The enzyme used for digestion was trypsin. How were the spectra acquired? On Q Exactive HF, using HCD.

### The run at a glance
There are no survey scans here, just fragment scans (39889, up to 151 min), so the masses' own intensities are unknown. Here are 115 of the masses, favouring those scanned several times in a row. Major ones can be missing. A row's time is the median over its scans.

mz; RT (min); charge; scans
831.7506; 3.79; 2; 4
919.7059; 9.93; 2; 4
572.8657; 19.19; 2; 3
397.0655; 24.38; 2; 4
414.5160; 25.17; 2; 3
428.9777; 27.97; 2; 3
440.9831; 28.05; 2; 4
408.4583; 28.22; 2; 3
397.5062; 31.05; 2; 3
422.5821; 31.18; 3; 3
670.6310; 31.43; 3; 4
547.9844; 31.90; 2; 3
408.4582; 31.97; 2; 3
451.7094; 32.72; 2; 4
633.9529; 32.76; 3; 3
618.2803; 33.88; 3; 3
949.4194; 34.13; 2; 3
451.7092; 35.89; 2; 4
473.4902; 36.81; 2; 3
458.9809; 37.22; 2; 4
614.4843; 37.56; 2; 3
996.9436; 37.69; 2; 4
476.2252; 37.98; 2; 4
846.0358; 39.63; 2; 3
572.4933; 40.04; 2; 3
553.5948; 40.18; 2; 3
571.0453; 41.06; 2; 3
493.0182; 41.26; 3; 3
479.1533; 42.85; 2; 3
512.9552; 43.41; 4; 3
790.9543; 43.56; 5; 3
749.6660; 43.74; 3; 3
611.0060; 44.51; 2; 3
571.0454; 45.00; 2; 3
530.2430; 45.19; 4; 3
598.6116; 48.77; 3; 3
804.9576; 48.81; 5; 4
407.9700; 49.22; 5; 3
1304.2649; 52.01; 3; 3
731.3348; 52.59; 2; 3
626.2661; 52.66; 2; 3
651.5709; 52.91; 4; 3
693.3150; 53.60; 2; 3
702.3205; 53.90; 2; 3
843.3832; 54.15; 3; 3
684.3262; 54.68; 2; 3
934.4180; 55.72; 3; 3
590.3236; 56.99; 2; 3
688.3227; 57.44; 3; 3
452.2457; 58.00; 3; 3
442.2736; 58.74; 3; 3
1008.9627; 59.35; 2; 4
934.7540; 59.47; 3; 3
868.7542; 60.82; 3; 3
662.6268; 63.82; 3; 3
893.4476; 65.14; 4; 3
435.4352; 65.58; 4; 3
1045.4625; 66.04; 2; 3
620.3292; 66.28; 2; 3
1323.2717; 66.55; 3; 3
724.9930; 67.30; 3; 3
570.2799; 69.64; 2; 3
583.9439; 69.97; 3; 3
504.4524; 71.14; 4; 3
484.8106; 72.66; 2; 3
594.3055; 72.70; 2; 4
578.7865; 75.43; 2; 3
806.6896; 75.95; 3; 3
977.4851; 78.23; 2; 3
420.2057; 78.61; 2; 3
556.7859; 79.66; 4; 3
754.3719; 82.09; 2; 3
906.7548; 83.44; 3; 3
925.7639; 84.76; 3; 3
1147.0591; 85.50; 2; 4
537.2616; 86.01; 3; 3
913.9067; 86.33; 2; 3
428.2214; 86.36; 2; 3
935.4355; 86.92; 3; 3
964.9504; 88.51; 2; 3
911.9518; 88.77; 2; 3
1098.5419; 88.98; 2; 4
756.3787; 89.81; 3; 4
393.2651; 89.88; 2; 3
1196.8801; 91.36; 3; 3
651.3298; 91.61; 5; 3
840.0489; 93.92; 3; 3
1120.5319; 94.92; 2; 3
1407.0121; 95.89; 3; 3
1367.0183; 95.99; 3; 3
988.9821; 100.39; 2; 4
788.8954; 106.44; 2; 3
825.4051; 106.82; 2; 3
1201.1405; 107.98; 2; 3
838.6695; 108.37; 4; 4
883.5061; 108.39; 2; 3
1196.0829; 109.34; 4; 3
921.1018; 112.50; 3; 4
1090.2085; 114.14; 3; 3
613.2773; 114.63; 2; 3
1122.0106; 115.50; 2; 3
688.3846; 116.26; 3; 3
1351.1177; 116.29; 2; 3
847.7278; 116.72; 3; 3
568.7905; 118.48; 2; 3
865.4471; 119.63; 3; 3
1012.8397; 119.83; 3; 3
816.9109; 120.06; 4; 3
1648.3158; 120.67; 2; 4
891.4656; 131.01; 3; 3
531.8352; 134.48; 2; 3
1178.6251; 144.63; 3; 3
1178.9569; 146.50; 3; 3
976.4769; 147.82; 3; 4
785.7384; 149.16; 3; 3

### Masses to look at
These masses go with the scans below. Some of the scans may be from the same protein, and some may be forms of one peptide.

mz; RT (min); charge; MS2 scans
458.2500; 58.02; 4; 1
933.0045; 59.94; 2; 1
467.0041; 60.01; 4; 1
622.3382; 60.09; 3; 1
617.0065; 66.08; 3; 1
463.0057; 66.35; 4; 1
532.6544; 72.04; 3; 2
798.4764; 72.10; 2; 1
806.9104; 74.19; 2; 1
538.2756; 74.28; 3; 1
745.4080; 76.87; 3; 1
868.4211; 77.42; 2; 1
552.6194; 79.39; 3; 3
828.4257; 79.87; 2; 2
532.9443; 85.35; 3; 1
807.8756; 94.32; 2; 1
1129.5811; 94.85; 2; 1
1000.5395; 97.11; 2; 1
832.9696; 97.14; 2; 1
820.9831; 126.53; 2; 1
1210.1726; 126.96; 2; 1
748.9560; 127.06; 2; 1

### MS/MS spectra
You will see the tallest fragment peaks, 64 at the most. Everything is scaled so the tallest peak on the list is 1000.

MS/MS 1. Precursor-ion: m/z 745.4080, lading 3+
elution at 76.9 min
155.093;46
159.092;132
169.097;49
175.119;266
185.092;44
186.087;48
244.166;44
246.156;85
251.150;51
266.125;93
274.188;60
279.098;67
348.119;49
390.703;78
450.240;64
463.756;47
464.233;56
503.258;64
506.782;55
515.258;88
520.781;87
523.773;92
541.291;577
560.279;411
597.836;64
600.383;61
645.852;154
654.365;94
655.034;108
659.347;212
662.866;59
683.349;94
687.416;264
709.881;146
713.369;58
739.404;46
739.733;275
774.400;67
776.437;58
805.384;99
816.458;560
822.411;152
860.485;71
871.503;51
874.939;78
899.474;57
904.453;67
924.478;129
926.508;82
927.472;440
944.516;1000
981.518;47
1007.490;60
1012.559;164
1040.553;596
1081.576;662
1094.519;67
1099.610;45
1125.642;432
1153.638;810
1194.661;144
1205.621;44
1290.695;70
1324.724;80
Rank 1: AAESRPAPFLIHQESNVIVR, probability 0.99
Assignments:
- PA internal, 169.097
- y1+, 175.119
- IH internal, 251.150
- HQ internal, 266.125
- y2+, 274.188
- b8++, 390.703
- y8-H2O++, 463.756
- b9++, 464.233
- b5+, 515.258
- b10++, 520.781
- y9++, 541.291
- y10++, 597.836
- y5+, 600.383
- b12++, 645.852
- y17+++, 655.034
- b7+, 683.349
- y6+, 687.416
- b13++, 709.881
- precursor-H2O+++, 739.404
- precursor-NH3+++, 739.733
- b14++, 774.400
- y13++, 776.437
- y7+, 816.458
- y15++, 860.485
- b16++, 874.939
- a9+, 899.474
- b17++, 924.478
- y8-H2O+, 926.508
- b9+, 927.472
- y8+, 944.516
- a10+, 1012.559
- b10+, 1040.553
- y9+, 1081.576
- a11+, 1125.642
- b11+, 1153.638
- y10+, 1194.661
- b12+, 1290.695

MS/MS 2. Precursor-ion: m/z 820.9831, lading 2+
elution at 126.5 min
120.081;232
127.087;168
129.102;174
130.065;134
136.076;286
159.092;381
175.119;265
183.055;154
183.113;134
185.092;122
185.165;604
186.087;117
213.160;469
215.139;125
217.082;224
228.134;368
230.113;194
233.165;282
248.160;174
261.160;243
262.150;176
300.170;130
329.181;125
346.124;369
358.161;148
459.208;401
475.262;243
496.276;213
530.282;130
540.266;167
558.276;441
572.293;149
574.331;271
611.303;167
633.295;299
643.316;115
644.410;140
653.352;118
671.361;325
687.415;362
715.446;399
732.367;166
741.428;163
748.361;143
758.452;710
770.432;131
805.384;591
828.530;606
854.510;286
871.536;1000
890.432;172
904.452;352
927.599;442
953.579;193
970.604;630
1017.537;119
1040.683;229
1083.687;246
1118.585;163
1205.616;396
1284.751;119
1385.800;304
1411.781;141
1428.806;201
Rank 1: LVTDELVIALVK[Carbamyl]ER, probability 0.90
Assignments:
- y1+, 175.119
- a2+, 185.165
- b2+, 213.160
- TD internal, 217.082
- TDE internal, 346.124
- DEL internal, 358.161
- TDEL internal, 459.208
- y3+, 475.262
- a5+, 530.282
- b5-H2O+, 540.266
- b5+, 558.276
- y4+, 574.331
- b6-H2O+, 653.352
- b6+, 671.361
- y5+, 687.415
- y6-NH3+, 741.428
- y6+, 758.452
- b7+, 770.432
- y7-NH3+, 854.510
- y7+, 871.536
- y8-NH3+, 953.579
- y8+, 970.604
- y9+, 1083.687
- y12-NH3+, 1411.781
- y12+, 1428.806

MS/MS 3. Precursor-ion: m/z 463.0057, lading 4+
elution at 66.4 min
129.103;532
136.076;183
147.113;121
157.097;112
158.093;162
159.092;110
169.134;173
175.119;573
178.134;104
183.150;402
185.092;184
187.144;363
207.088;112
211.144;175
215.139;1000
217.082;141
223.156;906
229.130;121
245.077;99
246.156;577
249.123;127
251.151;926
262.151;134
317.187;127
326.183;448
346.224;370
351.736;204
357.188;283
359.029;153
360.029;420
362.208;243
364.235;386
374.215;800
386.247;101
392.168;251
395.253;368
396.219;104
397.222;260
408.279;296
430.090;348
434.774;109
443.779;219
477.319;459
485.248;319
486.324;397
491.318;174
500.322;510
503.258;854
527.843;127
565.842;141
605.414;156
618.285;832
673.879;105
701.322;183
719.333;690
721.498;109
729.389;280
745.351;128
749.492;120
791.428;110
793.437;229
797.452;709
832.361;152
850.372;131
Rank 1: HILLKPSPIMTDQ[Deamidated]QAR, probability 0.95
Assignments:
- PS-CO internal, 157.097
- y1-NH3+, 158.093
- y1+, 175.119
- PI-CO internal, 183.150
- PS internal, 185.092
- PI internal, 211.144
- TD internal, 217.082
- a2+, 223.156
- y2-NH3+, 229.130
- DQ[Deamidated] internal, 245.077
- y2+, 246.156
- b2+, 251.151
- b3-H2O+, 346.224
- b6++, 351.736
- y3-NH3+, 357.188
- b3+, 364.235
- y3+, 374.215
- b7-H2O++, 386.247
- b7++, 395.253
- b8-H2O++, 434.774
- b8++, 443.779
- b4+, 477.319
- y4-H2O+, 485.248
- b9-H2O++, 491.318
- b9++, 500.322
- y4+, 503.258
- b10++, 565.842
- b5+, 605.414
- y5+, 618.285
- b12++, 673.879
- y6-H2O+, 701.322
- y6+, 719.333
- b13-H2O++, 729.389
- y7-H2O+, 832.361
- y7+, 850.372

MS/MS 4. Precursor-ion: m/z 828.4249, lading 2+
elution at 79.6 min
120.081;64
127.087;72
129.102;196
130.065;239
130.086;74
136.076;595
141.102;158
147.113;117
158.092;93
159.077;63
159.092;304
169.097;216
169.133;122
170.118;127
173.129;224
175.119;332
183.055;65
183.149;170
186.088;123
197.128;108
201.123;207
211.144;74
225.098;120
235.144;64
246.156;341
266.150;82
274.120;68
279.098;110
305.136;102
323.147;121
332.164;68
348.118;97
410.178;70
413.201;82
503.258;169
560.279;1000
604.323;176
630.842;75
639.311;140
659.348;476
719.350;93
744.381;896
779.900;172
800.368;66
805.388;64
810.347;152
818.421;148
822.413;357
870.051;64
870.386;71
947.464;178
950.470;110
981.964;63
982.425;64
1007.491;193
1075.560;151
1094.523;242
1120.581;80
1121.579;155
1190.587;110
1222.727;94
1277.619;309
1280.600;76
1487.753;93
Rank 1: PAPISDKEVDAIMNR, probability 0.99
Assignments:
- a2+, 141.102
- y1-NH3+, 158.092
- b2+, 169.097
- y1+, 175.119
- b3+, 266.150
- PISD internal, 413.201
- y5+, 604.323
- y11++, 639.311
- y6+, 719.350
- y13++, 744.381
- y14++, 779.900
- y7+, 818.421
- y8+, 947.464
- y9+, 1075.560
- y10+, 1190.587
- y11+, 1277.619
- y13+, 1487.753

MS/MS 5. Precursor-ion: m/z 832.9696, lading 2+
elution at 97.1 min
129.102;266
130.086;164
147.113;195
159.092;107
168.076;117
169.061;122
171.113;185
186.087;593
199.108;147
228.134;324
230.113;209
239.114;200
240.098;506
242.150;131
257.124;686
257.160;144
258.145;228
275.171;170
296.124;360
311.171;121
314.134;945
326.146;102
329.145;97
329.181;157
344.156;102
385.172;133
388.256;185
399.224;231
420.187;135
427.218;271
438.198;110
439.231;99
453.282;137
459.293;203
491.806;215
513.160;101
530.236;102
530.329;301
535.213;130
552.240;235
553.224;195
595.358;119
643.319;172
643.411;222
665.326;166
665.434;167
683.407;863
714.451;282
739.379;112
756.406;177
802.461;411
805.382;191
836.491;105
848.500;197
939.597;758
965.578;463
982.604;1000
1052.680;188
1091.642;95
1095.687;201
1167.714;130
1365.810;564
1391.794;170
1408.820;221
Rank 1: QGAPTDLPK[Carbamyl]ALAALQK, probability 0.90
Assignments:
- y1-H2O+, 129.102
- y1-NH3+, 130.086
- y1+, 147.113
- b2-H2O+, 168.076
- b2-NH3+, 169.061
- PT-CO internal, 171.113
- b2+, 186.087
- PT internal, 199.108
- b3-H2O+, 239.114
- b3-NH3+, 240.098
- LQ internal, 242.150
- b3+, 257.124
- y2-H2O+, 257.160
- y2-NH3+, 258.145
- y2+, 275.171
- PTD-H2O internal, 296.124
- PTD internal, 314.134
- APTD internal, 385.172
- y3+, 388.256
- PTDL internal, 427.218
- b5-NH3+, 438.198
- LPK[Carbamyl]A internal, 453.282
- y4+, 459.293
- y9++, 491.806
- y5+, 530.329
- b6-H2O+, 552.240
- b6-NH3+, 553.224
- PK[Carbamyl]ALAA internal, 595.358
- y6+, 643.411
- b7-H2O+, 665.326
- y7+, 714.451
- y9-NH3+, 965.578
- y9+, 982.604
- y10+, 1095.687
- y13-NH3+, 1391.794
- y13+, 1408.820

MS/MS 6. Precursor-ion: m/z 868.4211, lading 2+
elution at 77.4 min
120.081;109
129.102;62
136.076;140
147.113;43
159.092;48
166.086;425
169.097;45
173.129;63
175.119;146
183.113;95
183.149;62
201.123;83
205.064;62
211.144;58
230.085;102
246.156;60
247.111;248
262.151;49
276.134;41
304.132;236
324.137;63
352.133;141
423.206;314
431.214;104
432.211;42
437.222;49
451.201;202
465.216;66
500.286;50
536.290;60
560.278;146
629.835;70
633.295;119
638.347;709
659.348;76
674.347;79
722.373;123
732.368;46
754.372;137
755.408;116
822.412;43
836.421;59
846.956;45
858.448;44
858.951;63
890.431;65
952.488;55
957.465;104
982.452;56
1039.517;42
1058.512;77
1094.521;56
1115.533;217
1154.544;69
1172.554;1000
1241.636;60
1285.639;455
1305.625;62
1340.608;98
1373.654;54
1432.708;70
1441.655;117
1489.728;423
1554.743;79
Rank 1: VM[Oxidation]GFIGGTSDRPAPISD, probability 0.99
Assignments:
- imm. F, 120.081
- PA internal, 169.097
- IS-CO internal, 173.129
- b2-CH4SO+, 183.113
- PI-CO internal, 183.149
- IS internal, 201.123
- M[Oxidation]G internal, 205.064
- PI internal, 211.144
- b2+, 247.111
- a3+, 276.134
- b3+, 304.132
- M[Oxidation]GF internal, 352.133
- a4+, 423.206
- y4+, 431.214
- b4+, 451.201
- M[Oxidation]GFI internal, 465.216
- b5-CH4SO+, 500.286
- y7+, 755.408
- precursor-CH4SO++, 836.421
- y9+, 957.465
- y10+, 1058.512
- y11+, 1115.533
- y12-H2O+, 1154.544
- y12+, 1172.554
- b13-CH4SO+, 1241.636
- y13+, 1285.639
- b13+, 1305.625
- y14+, 1432.708
- y15+, 1489.728

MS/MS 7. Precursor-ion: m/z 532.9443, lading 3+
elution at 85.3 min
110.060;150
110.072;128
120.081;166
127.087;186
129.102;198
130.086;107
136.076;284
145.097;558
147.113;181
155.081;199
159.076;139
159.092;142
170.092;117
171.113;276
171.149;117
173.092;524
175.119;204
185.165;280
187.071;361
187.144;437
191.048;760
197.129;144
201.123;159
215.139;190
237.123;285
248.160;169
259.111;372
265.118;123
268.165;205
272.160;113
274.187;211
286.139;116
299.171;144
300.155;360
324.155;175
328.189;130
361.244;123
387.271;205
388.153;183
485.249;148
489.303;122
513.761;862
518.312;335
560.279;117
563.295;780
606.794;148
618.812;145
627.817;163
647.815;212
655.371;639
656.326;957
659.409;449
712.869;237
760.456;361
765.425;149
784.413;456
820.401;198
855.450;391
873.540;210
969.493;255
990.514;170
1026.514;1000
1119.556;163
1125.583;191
Rank 1: ATLGEVGNAEHMLRV, probability 0.99
Assignments:
- imm. H, 110.072
- a2+, 145.097
- b2-H2O+, 155.081
- GE-CO internal, 159.076
- LG internal, 171.113
- b2+, 173.092
- GE internal, 187.071
- TL-CO internal, 187.144
- TL-H2O internal, 197.129
- TL internal, 215.139
- b3-H2O+, 268.165
- TLG internal, 272.160
- y2+, 274.187
- GEV internal, 286.139
- LGE internal, 300.155
- y5++, 328.189
- y3+, 387.271
- y8++, 485.249
- y9++, 513.761
- y4+, 518.312
- y10++, 563.295
- y11-H2O++, 618.812
- y11++, 627.817
- y12-NH3++, 647.815
- y5+, 655.371
- y12++, 656.326
- y13++, 712.869
- y6+, 784.413
- y7+, 855.450
- y8+, 969.493
- y9+, 1026.514
- y10+, 1125.583

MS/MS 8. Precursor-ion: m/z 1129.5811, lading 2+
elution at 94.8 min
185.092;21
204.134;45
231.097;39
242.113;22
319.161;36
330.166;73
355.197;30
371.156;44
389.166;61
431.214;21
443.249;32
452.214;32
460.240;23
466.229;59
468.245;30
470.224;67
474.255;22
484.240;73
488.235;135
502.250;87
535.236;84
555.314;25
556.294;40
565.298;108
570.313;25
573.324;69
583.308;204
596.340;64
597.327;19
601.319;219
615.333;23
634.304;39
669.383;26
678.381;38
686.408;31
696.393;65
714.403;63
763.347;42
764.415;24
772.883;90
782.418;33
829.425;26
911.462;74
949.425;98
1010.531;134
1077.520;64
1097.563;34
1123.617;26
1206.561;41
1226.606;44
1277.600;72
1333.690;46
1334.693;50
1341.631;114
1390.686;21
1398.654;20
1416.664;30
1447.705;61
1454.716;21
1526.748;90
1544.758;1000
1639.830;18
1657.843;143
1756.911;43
Rank 1: none found

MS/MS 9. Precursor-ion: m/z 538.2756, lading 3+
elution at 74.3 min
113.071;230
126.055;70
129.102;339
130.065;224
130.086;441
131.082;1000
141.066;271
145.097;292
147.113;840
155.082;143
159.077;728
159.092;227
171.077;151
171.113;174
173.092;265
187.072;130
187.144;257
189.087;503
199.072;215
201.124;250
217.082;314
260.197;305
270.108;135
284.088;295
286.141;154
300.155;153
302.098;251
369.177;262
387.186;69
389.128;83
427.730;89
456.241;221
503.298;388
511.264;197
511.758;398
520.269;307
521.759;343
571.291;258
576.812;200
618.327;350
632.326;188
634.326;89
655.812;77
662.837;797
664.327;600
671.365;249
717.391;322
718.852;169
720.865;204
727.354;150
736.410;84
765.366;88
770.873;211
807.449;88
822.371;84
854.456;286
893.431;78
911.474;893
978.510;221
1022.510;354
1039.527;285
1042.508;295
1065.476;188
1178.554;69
Relative to scan 7, this peptide measures about 15.99 Da heavier. Recurring here: that scan's b2+. Shifted by that mass, divided by the ion's charge: that scan's y5+ to 671.365, y9+ to 1042.508, y9++ to 521.759, y10++ to 571.291, y12++ to 664.327.
Rank 1: ATLGEVGNAEHM[Oxidation]LRV, probability 0.80; or none of these, probability 0.20
Assignments:
- a2+, 145.097
- b2-H2O+, 155.082
- b2+, 173.092
- y9++, 521.759
- y10++, 571.291
- y12-CH4SO++, 632.326
- y12-NH3++, 655.812
- y12++, 664.327
- y5+, 671.365
- y13++, 720.865
- y6-CH4SO+, 736.410
- y7-CH4SO+, 807.449
- y9-CH4SO+, 978.510
- y9+, 1042.508

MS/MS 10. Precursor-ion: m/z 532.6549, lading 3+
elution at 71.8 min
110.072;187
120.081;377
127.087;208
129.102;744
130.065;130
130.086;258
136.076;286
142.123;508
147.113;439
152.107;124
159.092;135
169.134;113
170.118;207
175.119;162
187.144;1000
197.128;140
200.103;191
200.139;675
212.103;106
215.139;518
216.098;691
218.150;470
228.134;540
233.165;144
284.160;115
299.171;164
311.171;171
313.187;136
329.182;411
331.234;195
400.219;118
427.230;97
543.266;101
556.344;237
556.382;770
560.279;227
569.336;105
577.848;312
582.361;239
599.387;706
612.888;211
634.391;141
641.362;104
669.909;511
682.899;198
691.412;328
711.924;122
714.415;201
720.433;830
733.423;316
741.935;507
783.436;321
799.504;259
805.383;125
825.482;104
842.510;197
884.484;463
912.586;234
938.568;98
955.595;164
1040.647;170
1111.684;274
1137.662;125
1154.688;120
Rank 1: ITNLAQLKDPK[Carbamyl]IAK, probability 0.85; or none of these, probability 0.15
Assignments:
- y1-H2O+, 129.102
- y1-NH3+, 130.086
- y1+, 147.113
- a2+, 187.144
- b2-H2O+, 197.128
- AQ internal, 200.103
- y2-H2O+, 200.139
- b2+, 215.139
- TN internal, 216.098
- y2+, 218.150
- NL internal, 228.134
- NLA internal, 299.171
- b3-H2O+, 311.171
- LAQ internal, 313.187
- b3+, 329.182
- y3+, 331.234
- TNLA internal, 400.219
- NLAQ internal, 427.230
- y10-NH3++, 569.336
- y10++, 577.848
- y5-NH3+, 582.361
- y5+, 599.387
- y11++, 634.391
- b6+, 641.362
- y12-NH3++, 682.899
- y12++, 691.412
- y6+, 714.415
- y13-NH3++, 733.423
- y13++, 741.935
- y7-NH3+, 825.482
- y7+, 842.510
- y8-NH3+, 938.568
- y8+, 955.595
- y10-NH3+, 1137.662
- y10+, 1154.688

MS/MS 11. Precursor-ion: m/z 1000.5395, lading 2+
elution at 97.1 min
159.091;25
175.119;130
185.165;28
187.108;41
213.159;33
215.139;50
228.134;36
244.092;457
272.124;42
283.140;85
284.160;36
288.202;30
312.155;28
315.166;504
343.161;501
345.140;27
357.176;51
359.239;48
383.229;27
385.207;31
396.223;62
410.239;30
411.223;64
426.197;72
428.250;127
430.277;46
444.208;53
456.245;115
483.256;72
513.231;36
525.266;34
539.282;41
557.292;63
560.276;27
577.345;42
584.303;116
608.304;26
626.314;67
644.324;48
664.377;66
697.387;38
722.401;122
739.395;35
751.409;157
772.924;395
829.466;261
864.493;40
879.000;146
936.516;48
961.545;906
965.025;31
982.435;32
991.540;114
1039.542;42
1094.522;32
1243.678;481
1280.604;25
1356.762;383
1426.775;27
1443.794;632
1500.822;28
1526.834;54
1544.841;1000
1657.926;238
Rank 1: AGDVITSLN[Ammonia-loss]GKPISSFAALR, probability 0.75; or none of these, probability 0.25
Assignments:
- y1+, 175.119
- VI-CO internal, 185.165
- VI internal, 213.159
- IT internal, 215.139
- b3+, 244.092
- GDV internal, 272.124
- N[Ammonia-loss]GK internal, 283.140
- y2+, 288.202
- a4+, 315.166
- b4+, 343.161
- y3+, 359.239
- GDVI internal, 385.207
- LN[Ammonia-loss]GK internal, 396.223
- a5+, 428.250
- y4+, 430.277
- b5+, 456.245
- b6-H2O+, 539.282
- b6+, 557.292
- y5+, 577.345
- b7-H2O+, 626.314
- b7+, 644.324
- y6+, 664.377
- y14++, 722.401
- b8-H2O+, 739.395
- y7+, 751.409
- y15++, 772.924
- y16++, 829.466
- y8+, 864.493
- y17++, 879.000
- y18++, 936.516
- y9+, 961.545
- y19++, 965.025
- precursor-H2O++, 991.540
- b11+, 1039.542
- y12+, 1243.678
- y13+, 1356.762
- y14-NH3+, 1426.775
- y14+, 1443.794
- y15-H2O+, 1526.834
- y15+, 1544.841
- y16+, 1657.926

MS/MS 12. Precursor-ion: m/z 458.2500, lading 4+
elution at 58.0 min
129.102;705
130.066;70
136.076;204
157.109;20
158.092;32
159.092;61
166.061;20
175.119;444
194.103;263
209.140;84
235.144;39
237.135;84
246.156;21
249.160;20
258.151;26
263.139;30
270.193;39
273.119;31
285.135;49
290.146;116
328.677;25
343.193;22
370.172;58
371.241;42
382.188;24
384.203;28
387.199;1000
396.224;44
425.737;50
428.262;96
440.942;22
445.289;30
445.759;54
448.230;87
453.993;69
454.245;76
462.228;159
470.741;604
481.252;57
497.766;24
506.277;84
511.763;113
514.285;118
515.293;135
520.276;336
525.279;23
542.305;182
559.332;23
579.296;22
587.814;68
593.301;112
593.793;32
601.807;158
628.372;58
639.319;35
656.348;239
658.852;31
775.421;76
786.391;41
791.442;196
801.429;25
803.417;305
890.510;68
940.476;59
Rank 1: RLTGNNFHVYLKPDR, probability 0.99
Assignments:
- imm. Y, 136.076
- y1-H2O+, 157.109
- y1-NH3+, 158.092
- y1+, 175.119
- y3++, 194.103
- HV-CO internal, 209.140
- HV internal, 237.135
- y4++, 258.151
- b5-NH3++, 263.139
- b2+, 270.193
- y2-NH3+, 273.119
- FH internal, 285.135
- y2+, 290.146
- b6++, 328.677
- y8+++, 343.193
- y3-NH3+, 370.172
- b3+, 371.241
- FHV internal, 384.203
- y3+, 387.199
- y6++, 396.224
- b4+, 428.262
- y7++, 445.759
- precursor-NH3++++, 453.993
- precursor-NH3++++ 13C, 454.245
- b8-NH3++, 462.228
- b8++, 470.741
- b9-NH3++, 511.763
- y8++, 514.285
- y4+, 515.293
- b9++, 520.276
- b5-NH3+, 525.279
- b5+, 542.305
- b10++, 601.807
- y5+, 628.372
- b6-NH3+, 639.319
- b6+, 656.348
- a7+, 775.421
- b7-NH3+, 786.391
- y6+, 791.442
- b7+, 803.417
- y7+, 890.510
- b8+, 940.476

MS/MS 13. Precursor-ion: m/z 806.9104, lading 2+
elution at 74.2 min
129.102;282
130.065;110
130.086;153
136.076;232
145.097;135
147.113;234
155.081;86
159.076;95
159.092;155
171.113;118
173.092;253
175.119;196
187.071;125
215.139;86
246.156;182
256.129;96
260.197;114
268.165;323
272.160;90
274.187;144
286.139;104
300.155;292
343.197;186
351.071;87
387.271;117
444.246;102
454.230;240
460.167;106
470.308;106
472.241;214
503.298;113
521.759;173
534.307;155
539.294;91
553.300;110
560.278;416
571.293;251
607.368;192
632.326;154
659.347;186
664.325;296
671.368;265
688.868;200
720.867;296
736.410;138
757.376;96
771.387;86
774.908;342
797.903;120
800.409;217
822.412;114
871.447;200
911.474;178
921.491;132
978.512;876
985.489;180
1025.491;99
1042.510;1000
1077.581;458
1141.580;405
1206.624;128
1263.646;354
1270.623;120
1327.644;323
Relative to scan 7, the neutral mass is about 16.00 Da heavier. Recurring here: scan 7's b2+, y2+ and y3+. Shifted by that mass: scan 7's y4+ to 534.307, y5+ to 671.368, y6+ to 800.409, y7+ to 871.447, y8+ to 985.489.
Rank 1: ATLGEVGNAEHM[Oxidation]LRV, probability 0.99
Assignments:
- a2+, 145.097
- b2-H2O+, 155.081
- GE-CO internal, 159.076
- LG internal, 171.113
- b2+, 173.092
- GE internal, 187.071
- TL internal, 215.139
- b3-H2O+, 268.165
- TLG internal, 272.160
- y2+, 274.187
- GEV internal, 286.139
- LGE internal, 300.155
- b4+, 343.197
- y3+, 387.271
- a5+, 444.246
- b5-H2O+, 454.230
- y4-CH4SO+, 470.308
- b5+, 472.241
- y9++, 521.759
- y4+, 534.307
- y10-CH4SO++, 539.294
- b6-H2O+, 553.300
- y10++, 571.293
- y5-CH4SO+, 607.368
- y12-CH4SO++, 632.326
- y12++, 664.325
- y5+, 671.368
- y13-CH4SO++, 688.868
- y13++, 720.867
- y6-CH4SO+, 736.410
- y14++, 771.387
- precursor-CH4SO++, 774.908
- precursor-H2O++, 797.903
- y6+, 800.409
- y7+, 871.447
- y8-CH4SO+, 921.491
- y9-CH4SO+, 978.512
- y8+, 985.489
- y9-NH3+, 1025.491
- y9+, 1042.510
- y10-CH4SO+, 1077.581
- y10+, 1141.580
- y11-CH4SO+, 1206.624
- y12-CH4SO+, 1263.646
- y11+, 1270.623
- y12+, 1327.644

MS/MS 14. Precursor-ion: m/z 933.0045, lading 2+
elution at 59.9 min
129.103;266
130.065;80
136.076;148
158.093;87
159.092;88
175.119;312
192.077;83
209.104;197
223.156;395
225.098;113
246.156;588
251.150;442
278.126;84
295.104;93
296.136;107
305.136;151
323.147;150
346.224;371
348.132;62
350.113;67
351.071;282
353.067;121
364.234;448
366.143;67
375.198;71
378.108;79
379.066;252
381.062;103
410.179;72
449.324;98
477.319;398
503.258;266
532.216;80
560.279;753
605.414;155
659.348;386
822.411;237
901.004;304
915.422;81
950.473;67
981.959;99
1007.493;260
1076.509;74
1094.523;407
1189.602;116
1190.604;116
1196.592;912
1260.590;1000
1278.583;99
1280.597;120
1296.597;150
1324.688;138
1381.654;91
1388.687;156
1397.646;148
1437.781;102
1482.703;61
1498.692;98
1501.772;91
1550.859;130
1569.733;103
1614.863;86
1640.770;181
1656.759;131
Compared with scan 3, the neutral mass is about 16.00 Da heavier. Recurring here: that scan's b2+, b3+, b4+, b5+, y1+, y2+ and y4+.
Rank 1: HILLKPSPIM[Oxidation]TDQQ[Deamidated]AR, probability 0.95
Assignments:
- y1-NH3+, 158.093
- y1+, 175.119
- a2+, 223.156
- y2+, 246.156
- b2+, 251.150
- b3-H2O+, 346.224
- b3+, 364.234
- y3+, 375.198
- a4+, 449.324
- b4+, 477.319
- y4+, 503.258
- b5+, 605.414
- precursor-CH4SO++, 901.004
- y9+, 1076.509
- y11-CH4SO+, 1196.592
- y11+, 1260.590
- y12-CH4SO+, 1324.688
- y12+, 1388.687
- y13-CH4SO+, 1437.781
- y13+, 1501.772
- y14-CH4SO+, 1550.859
- y14+, 1614.863

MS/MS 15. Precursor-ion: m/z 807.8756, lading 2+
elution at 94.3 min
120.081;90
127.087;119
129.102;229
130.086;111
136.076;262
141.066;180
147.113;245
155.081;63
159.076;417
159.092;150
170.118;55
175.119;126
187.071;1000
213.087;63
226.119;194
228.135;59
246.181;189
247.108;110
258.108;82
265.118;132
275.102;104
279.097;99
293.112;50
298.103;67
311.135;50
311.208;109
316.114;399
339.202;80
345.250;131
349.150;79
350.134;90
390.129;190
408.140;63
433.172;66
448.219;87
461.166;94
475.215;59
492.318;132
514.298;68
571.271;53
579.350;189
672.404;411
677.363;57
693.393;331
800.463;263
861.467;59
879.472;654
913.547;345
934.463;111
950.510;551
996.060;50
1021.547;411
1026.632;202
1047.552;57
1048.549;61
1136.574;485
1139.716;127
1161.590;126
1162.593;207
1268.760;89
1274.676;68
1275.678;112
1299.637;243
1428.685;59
Rank 1: unidentified

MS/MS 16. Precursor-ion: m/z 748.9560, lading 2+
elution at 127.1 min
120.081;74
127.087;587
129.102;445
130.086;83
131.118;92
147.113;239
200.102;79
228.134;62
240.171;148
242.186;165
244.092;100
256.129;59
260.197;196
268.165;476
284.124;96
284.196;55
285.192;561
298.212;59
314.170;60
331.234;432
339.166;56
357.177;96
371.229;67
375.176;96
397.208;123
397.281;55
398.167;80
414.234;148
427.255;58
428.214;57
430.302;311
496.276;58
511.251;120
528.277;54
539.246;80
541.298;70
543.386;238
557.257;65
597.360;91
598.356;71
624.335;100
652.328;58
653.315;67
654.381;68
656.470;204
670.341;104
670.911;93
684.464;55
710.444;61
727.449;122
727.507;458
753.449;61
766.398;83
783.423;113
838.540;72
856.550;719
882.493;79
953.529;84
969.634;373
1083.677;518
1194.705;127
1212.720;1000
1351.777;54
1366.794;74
Rank 1: LK[Carbamyl]ENLEALLVALK, probability 0.90
Assignments:
- y1-H2O+, 129.102
- y1-NH3+, 130.086
- y1+, 147.113
- NL internal, 228.134
- y2-H2O+, 242.186
- EN internal, 244.092
- y2+, 260.197
- b2-NH3+, 268.165
- LVA internal, 284.196
- b2+, 285.192
- ALL internal, 298.212
- LEA internal, 314.170
- y3+, 331.234
- ENL-H2O internal, 339.166
- ENL internal, 357.177
- b3-NH3+, 397.208
- ALLV internal, 397.281
- b3+, 414.234
- LEAL internal, 427.255
- NLEA internal, 428.214
- y4+, 430.302
- b4-NH3+, 511.251
- b4+, 528.277
- y5+, 543.386
- y11-NH3++, 598.356
- b5-NH3+, 624.335
- y6+, 656.470
- y7+, 727.507
- y8-H2O+, 838.540
- y8+, 856.550
- y9+, 969.634
- y10+, 1083.677
- y11-H2O+, 1194.705
- y11+, 1212.720
- y12-NH3+, 1366.794

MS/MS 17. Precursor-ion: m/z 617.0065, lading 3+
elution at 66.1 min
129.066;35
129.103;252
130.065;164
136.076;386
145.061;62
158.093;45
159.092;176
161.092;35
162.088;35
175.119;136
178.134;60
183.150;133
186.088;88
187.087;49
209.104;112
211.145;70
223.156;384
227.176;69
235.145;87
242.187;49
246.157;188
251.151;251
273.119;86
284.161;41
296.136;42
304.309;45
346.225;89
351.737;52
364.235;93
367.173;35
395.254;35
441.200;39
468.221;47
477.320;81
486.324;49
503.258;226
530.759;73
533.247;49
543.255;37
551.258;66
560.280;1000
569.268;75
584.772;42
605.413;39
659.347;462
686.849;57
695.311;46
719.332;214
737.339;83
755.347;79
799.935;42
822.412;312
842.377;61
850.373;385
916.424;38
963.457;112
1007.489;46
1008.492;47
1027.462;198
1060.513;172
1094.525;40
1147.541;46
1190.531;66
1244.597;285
The same neutral mass as scan 3, in a different charge state and at about the same time. A modification may sit on another residue here, which would move the fragments between the two sites. Shared peaks include scan 3's b5+, b6++, b7++, y1+, y2+, y4+, y6+ and y7+.
Rank 1: HILLKPSPIMTDQQ[Deamidated]AR, probability 0.60; or HILLKPSPIMTDQ[Deamidated]QAR, probability 0.40
The doubt is over which residue is modified.
Assignments, assuming the first:
- y1-NH3+, 158.093
- y1+, 175.119
- a2+, 223.156
- y2+, 246.157
- b2+, 251.151
- b3-H2O+, 346.225
- b6++, 351.737
- b3+, 364.235
- b7++, 395.254
- b4+, 477.320
- y4+, 503.258
- y9++, 530.759
- b5+, 605.413
- y12++, 686.849
- y6+, 719.332
- y14++, 799.935
- y7+, 850.373
- y8+, 963.457
- y9+, 1060.513
- y10+, 1147.541
- y11+, 1244.597

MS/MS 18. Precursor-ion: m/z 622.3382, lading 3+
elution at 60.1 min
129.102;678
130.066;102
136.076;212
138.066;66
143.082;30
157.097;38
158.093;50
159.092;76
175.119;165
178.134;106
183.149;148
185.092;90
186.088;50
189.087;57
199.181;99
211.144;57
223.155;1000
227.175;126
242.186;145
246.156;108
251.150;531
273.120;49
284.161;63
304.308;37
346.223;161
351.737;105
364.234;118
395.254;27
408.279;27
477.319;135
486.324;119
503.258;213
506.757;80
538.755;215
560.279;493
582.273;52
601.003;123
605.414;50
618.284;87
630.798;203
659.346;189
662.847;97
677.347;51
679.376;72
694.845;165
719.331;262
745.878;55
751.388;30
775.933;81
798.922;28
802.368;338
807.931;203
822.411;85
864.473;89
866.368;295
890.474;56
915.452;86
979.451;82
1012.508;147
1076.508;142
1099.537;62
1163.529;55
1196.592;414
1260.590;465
Same neutral mass as scan 14, at another charge and at about the same time. The peaks in common include that scan's b3+, b4+, b5+, y1+, y2+, y4+, y9+ and y11+.
Rank 1: HILLKPSPIM[Oxidation]TDQQ[Deamidated]AR, probability 0.55; or HILLKPSPIM[Oxidation]TDQ[Deamidated]QAR, probability 0.45
The doubt is over which residue is modified.
Assignments, assuming the first:
- PS-CO internal, 157.097
- y1-NH3+, 158.093
- y1+, 175.119
- PI-CO internal, 183.149
- PS internal, 185.092
- IL-CO internal, 199.181
- PI internal, 211.144
- a2+, 223.155
- IL internal, 227.175
- LK internal, 242.186
- y2+, 246.156
- b2+, 251.150
- b3-H2O+, 346.223
- b6++, 351.737
- b3+, 364.234
- b7++, 395.254
- b4+, 477.319
- y4+, 503.258
- y9-CH4SO++, 506.757
- y9++, 538.755
- y10++, 582.273
- precursor-CH4SO+++, 601.003
- b5+, 605.414
- y5+, 618.284
- y11++, 630.798
- y12-CH4SO++, 662.847
- y12++, 694.845
- y6+, 719.331
- y13++, 751.388
- y14-CH4SO++, 775.933
- y14-H2O++, 798.922
- y7-CH4SO+, 802.368
- y14++, 807.931
- y15++, 864.473
- y7+, 866.368
- y8-CH4SO+, 915.452
- y8+, 979.451
- y9-CH4SO+, 1012.508
- y9+, 1076.508
- y10-CH4SO+, 1099.537
- y10+, 1163.529
- y11-CH4SO+, 1196.592
- y11+, 1260.590

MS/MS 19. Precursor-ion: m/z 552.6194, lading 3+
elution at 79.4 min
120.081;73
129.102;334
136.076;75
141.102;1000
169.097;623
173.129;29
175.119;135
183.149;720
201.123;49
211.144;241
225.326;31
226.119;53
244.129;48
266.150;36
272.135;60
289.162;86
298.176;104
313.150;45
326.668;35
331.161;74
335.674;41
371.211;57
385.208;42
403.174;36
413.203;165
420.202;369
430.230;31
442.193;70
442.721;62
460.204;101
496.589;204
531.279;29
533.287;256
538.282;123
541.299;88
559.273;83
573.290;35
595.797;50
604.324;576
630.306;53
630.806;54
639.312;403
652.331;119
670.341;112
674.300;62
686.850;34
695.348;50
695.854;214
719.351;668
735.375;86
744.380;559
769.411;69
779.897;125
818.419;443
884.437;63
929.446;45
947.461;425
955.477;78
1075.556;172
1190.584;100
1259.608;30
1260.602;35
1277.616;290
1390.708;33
Same neutral mass as scan 4, in a different charge state and at about the same time. Shared peaks include that scan's y7+, y8+, y9+, y10+, y11+, y11++, y13++ and y14++.
Rank 1: PAPISDKEVDAIMNR, probability 0.99
Assignments:
- a2+, 141.102
- b2+, 169.097
- IS-CO internal, 173.129
- y1+, 175.119
- PI-CO internal, 183.149
- IS internal, 201.123
- PI internal, 211.144
- DK internal, 244.129
- b3+, 266.150
- y2-NH3+, 272.135
- y2+, 289.162
- PIS internal, 298.176
- SDK-H2O internal, 313.150
- SDK internal, 331.161
- y3-NH3+, 403.174
- PISD internal, 413.203
- y3+, 420.202
- SDKE internal, 460.204
- y13+++, 496.589
- y4+, 533.287
- y9++, 538.282
- PISDK internal, 541.299
- y10++, 595.797
- y5+, 604.324
- y11-H2O++, 630.306
- y11-H2O++ 13C, 630.806
- y11++, 639.312
- PISDKE internal, 670.341
- y12-H2O++, 686.850
- y12++, 695.854
- y6+, 719.351
- y13-H2O++, 735.375
- y13++, 744.380
- y14++, 779.897
- y7+, 818.419
- y8-H2O+, 929.446
- y8+, 947.461
- y9+, 1075.556
- y10+, 1190.584
- y11-H2O+, 1259.608
- y11-H2O+ 13C, 1260.602
- y11+, 1277.616
- y12+, 1390.708

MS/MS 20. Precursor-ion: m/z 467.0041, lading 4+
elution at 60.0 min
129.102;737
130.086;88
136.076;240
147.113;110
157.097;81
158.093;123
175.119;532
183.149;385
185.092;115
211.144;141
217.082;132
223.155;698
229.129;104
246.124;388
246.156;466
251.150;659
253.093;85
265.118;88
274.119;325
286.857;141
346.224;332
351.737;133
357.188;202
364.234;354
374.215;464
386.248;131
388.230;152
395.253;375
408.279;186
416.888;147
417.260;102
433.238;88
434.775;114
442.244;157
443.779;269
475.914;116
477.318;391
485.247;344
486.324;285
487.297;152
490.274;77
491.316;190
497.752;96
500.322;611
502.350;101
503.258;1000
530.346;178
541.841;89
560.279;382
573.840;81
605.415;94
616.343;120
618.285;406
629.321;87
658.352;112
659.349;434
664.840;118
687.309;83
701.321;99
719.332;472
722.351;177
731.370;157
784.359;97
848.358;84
Same neutral mass as scan 14, in a different charge state and at about the same time. A modification may sit on another residue here, which would move the fragments between the two sites. Recurring here: scan 14's b2+, b3+, b4+, b5+, y1+, y2+ and y4+.
Rank 1: HILLKPSPIM[Oxidation]TDQ[Deamidated]QAR, probability 0.95
Assignments:
- PS-CO internal, 157.097
- y1-NH3+, 158.093
- y1+, 175.119
- PI-CO internal, 183.149
- PS internal, 185.092
- PI internal, 211.144
- TD internal, 217.082
- a2+, 223.155
- y2-NH3+, 229.129
- y2+, 246.156
- b2+, 251.150
- b3-H2O+, 346.224
- b6++, 351.737
- y3-NH3+, 357.188
- b3+, 364.234
- y3+, 374.215
- b7-H2O++, 386.248
- b7++, 395.253
- b8-H2O++, 434.775
- b8++, 443.779
- b4+, 477.318
- y4-H2O+, 485.247
- b9-H2O++, 491.316
- b9++, 500.322
- y4+, 503.258
- b10++, 573.840
- b5+, 605.415
- y5+, 618.285
- y6-H2O+, 701.321
- y6+, 719.332
- y7-H2O+, 848.358

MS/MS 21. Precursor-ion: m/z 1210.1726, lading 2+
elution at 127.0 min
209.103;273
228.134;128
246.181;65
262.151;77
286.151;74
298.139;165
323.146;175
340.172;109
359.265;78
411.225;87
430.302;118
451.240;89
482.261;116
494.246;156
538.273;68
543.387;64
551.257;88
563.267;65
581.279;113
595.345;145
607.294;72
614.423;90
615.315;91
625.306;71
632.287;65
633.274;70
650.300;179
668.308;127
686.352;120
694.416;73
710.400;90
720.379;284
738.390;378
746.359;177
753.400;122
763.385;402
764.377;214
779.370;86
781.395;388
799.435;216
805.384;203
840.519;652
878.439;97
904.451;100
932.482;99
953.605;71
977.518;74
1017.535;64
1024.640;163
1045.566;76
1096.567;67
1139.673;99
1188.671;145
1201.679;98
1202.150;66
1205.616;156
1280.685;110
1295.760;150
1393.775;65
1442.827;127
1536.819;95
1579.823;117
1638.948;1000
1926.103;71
Rank 1: AHNK[Carbamyl]TSVPVFGVDALPEALALVK, probability 0.85; or none of these, probability 0.15
Assignments:
- b2+, 209.103
- y2+, 246.181
- NK[Carbamyl] internal, 286.151
- PEA internal, 298.139
- b3+, 323.146
- y3+, 359.265
- ALPE internal, 411.225
- y4+, 430.302
- PEALA internal, 482.261
- b4+, 494.246
- y5+, 543.387
- PEALAL internal, 595.345
- y6+, 614.423
- PVFGVD internal, 615.315
- a7+, 753.400
- b7-H2O+, 763.385
- b7+, 781.395
- y8+, 840.519
- y9+, 953.605
- b9+, 977.518
- y10+, 1024.640
- y11+, 1139.673
- b12+, 1280.685
- y13+, 1295.760
- y14+, 1442.827
- b15+, 1579.823
- y16+, 1638.948
- y19+, 1926.103

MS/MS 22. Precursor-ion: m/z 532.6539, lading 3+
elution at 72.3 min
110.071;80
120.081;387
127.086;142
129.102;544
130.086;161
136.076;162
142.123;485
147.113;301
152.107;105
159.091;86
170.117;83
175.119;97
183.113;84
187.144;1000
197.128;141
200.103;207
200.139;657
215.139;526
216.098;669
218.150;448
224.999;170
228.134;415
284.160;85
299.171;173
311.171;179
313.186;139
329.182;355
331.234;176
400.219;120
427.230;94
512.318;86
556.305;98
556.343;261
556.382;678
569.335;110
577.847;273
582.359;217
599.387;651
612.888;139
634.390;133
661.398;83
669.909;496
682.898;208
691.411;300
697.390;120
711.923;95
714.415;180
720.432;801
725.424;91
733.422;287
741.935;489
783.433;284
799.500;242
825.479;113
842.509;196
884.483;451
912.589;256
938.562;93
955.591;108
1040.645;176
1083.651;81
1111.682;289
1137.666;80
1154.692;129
The same precursor as scan 10. Recurring here: that scan's y6+, y7+, y8+, y10+, y10++, y11++, y12++ and y13++.
Rank 1: ITNLAQLKDPK[Carbamyl]IAK, probability 0.85; or none of these, probability 0.15
Assignments:
- y1-H2O+, 129.102
- y1-NH3+, 130.086
- y1+, 147.113
- a2+, 187.144
- b2-H2O+, 197.128
- AQ internal, 200.103
- y2-H2O+, 200.139
- b2+, 215.139
- TN internal, 216.098
- y2+, 218.150
- NL internal, 228.134
- NLA internal, 299.171
- b3-H2O+, 311.171
- LAQ internal, 313.186
- b3+, 329.182
- y3+, 331.234
- TNLA internal, 400.219
- NLAQ internal, 427.230
- y10-NH3++, 569.335
- y10++, 577.847
- y5-NH3+, 582.359
- y5+, 599.387
- y11++, 634.390
- y12-NH3++, 682.898
- y12++, 691.411
- y6-NH3+, 697.390
- y6+, 714.415
- b13++, 725.424
- y13-NH3++, 733.422
- y13++, 741.935
- y7-NH3+, 825.479
- y7+, 842.509
- y8-NH3+, 938.562
- y8+, 955.591
- y9+, 1083.651
- y10-NH3+, 1137.666
- y10+, 1154.692

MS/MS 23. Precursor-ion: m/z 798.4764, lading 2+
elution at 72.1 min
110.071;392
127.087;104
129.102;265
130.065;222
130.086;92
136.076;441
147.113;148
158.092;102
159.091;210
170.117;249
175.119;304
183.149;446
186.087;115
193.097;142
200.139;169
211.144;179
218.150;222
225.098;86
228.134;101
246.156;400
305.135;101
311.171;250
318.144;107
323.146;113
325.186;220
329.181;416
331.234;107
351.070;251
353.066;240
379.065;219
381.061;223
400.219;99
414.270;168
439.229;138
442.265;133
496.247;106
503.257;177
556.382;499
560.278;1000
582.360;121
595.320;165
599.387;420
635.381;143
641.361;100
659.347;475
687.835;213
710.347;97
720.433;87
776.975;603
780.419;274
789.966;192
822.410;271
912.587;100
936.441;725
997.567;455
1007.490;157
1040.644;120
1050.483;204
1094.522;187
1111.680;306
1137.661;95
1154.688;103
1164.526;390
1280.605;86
The same neutral mass as scan 22, in a different charge state and at about the same time. Shared peaks include scan 22's b3+, y1+, y2+, y3+, y5+ and y10+.
Rank 1: ITNLAQLKDPK[Carbamyl]IAK, probability 0.85; or none of these, probability 0.15
Assignments:
- y1-H2O+, 129.102
- y1-NH3+, 130.086
- y1+, 147.113
- y2-H2O+, 200.139
- y2+, 218.150
- b3-H2O+, 311.171
- b3+, 329.181
- y3+, 331.234
- a4+, 414.270
- b4+, 442.265
- y5-NH3+, 582.360
- y5+, 599.387
- b6+, 641.361
- precursor-NH3++, 789.966
- b9+, 997.567
- y10-NH3+, 1137.661
- y10+, 1154.688

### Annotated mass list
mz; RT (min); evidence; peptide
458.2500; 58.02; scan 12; RLTGNNFHVYLKPDR
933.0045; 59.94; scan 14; HILLKPSPIM[Oxidation]TDQQ[Deamidated]AR
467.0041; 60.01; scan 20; HILLKPSPIM[Oxidation]TDQ[Deamidated]QAR
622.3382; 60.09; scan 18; HILLKPSPIM[Oxidation]TDQQ[Deamidated]AR (site uncertain)
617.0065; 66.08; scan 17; HILLKPSPIMTDQQ[Deamidated]AR (site uncertain)
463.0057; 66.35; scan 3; HILLKPSPIMTDQ[Deamidated]QAR
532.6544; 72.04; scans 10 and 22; ITNLAQLKDPK[Carbamyl]IAK
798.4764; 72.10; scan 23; ITNLAQLKDPK[Carbamyl]IAK
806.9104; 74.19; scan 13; ATLGEVGNAEHM[Oxidation]LRV
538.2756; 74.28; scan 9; ATLGEVGNAEHM[Oxidation]LRV (uncertain)
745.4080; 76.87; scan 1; AAESRPAPFLIHQESNVIVR
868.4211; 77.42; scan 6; VM[Oxidation]GFIGGTSDRPAPISD
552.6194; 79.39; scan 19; PAPISDKEVDAIMNR
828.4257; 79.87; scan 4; PAPISDKEVDAIMNR
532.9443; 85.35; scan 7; ATLGEVGNAEHMLRV
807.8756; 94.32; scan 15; not assigned
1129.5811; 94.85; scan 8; not assigned
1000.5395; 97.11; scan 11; AGDVITSLN[Ammonia-loss]GKPISSFAALR (uncertain)
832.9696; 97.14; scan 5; QGAPTDLPK[Carbamyl]ALAALQK
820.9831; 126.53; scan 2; LVTDELVIALVK[Carbamyl]ER
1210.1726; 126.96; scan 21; AHNK[Carbamyl]TSVPVFGVDALPEALALVK
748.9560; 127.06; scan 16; LK[Carbamyl]ENLEALLVALK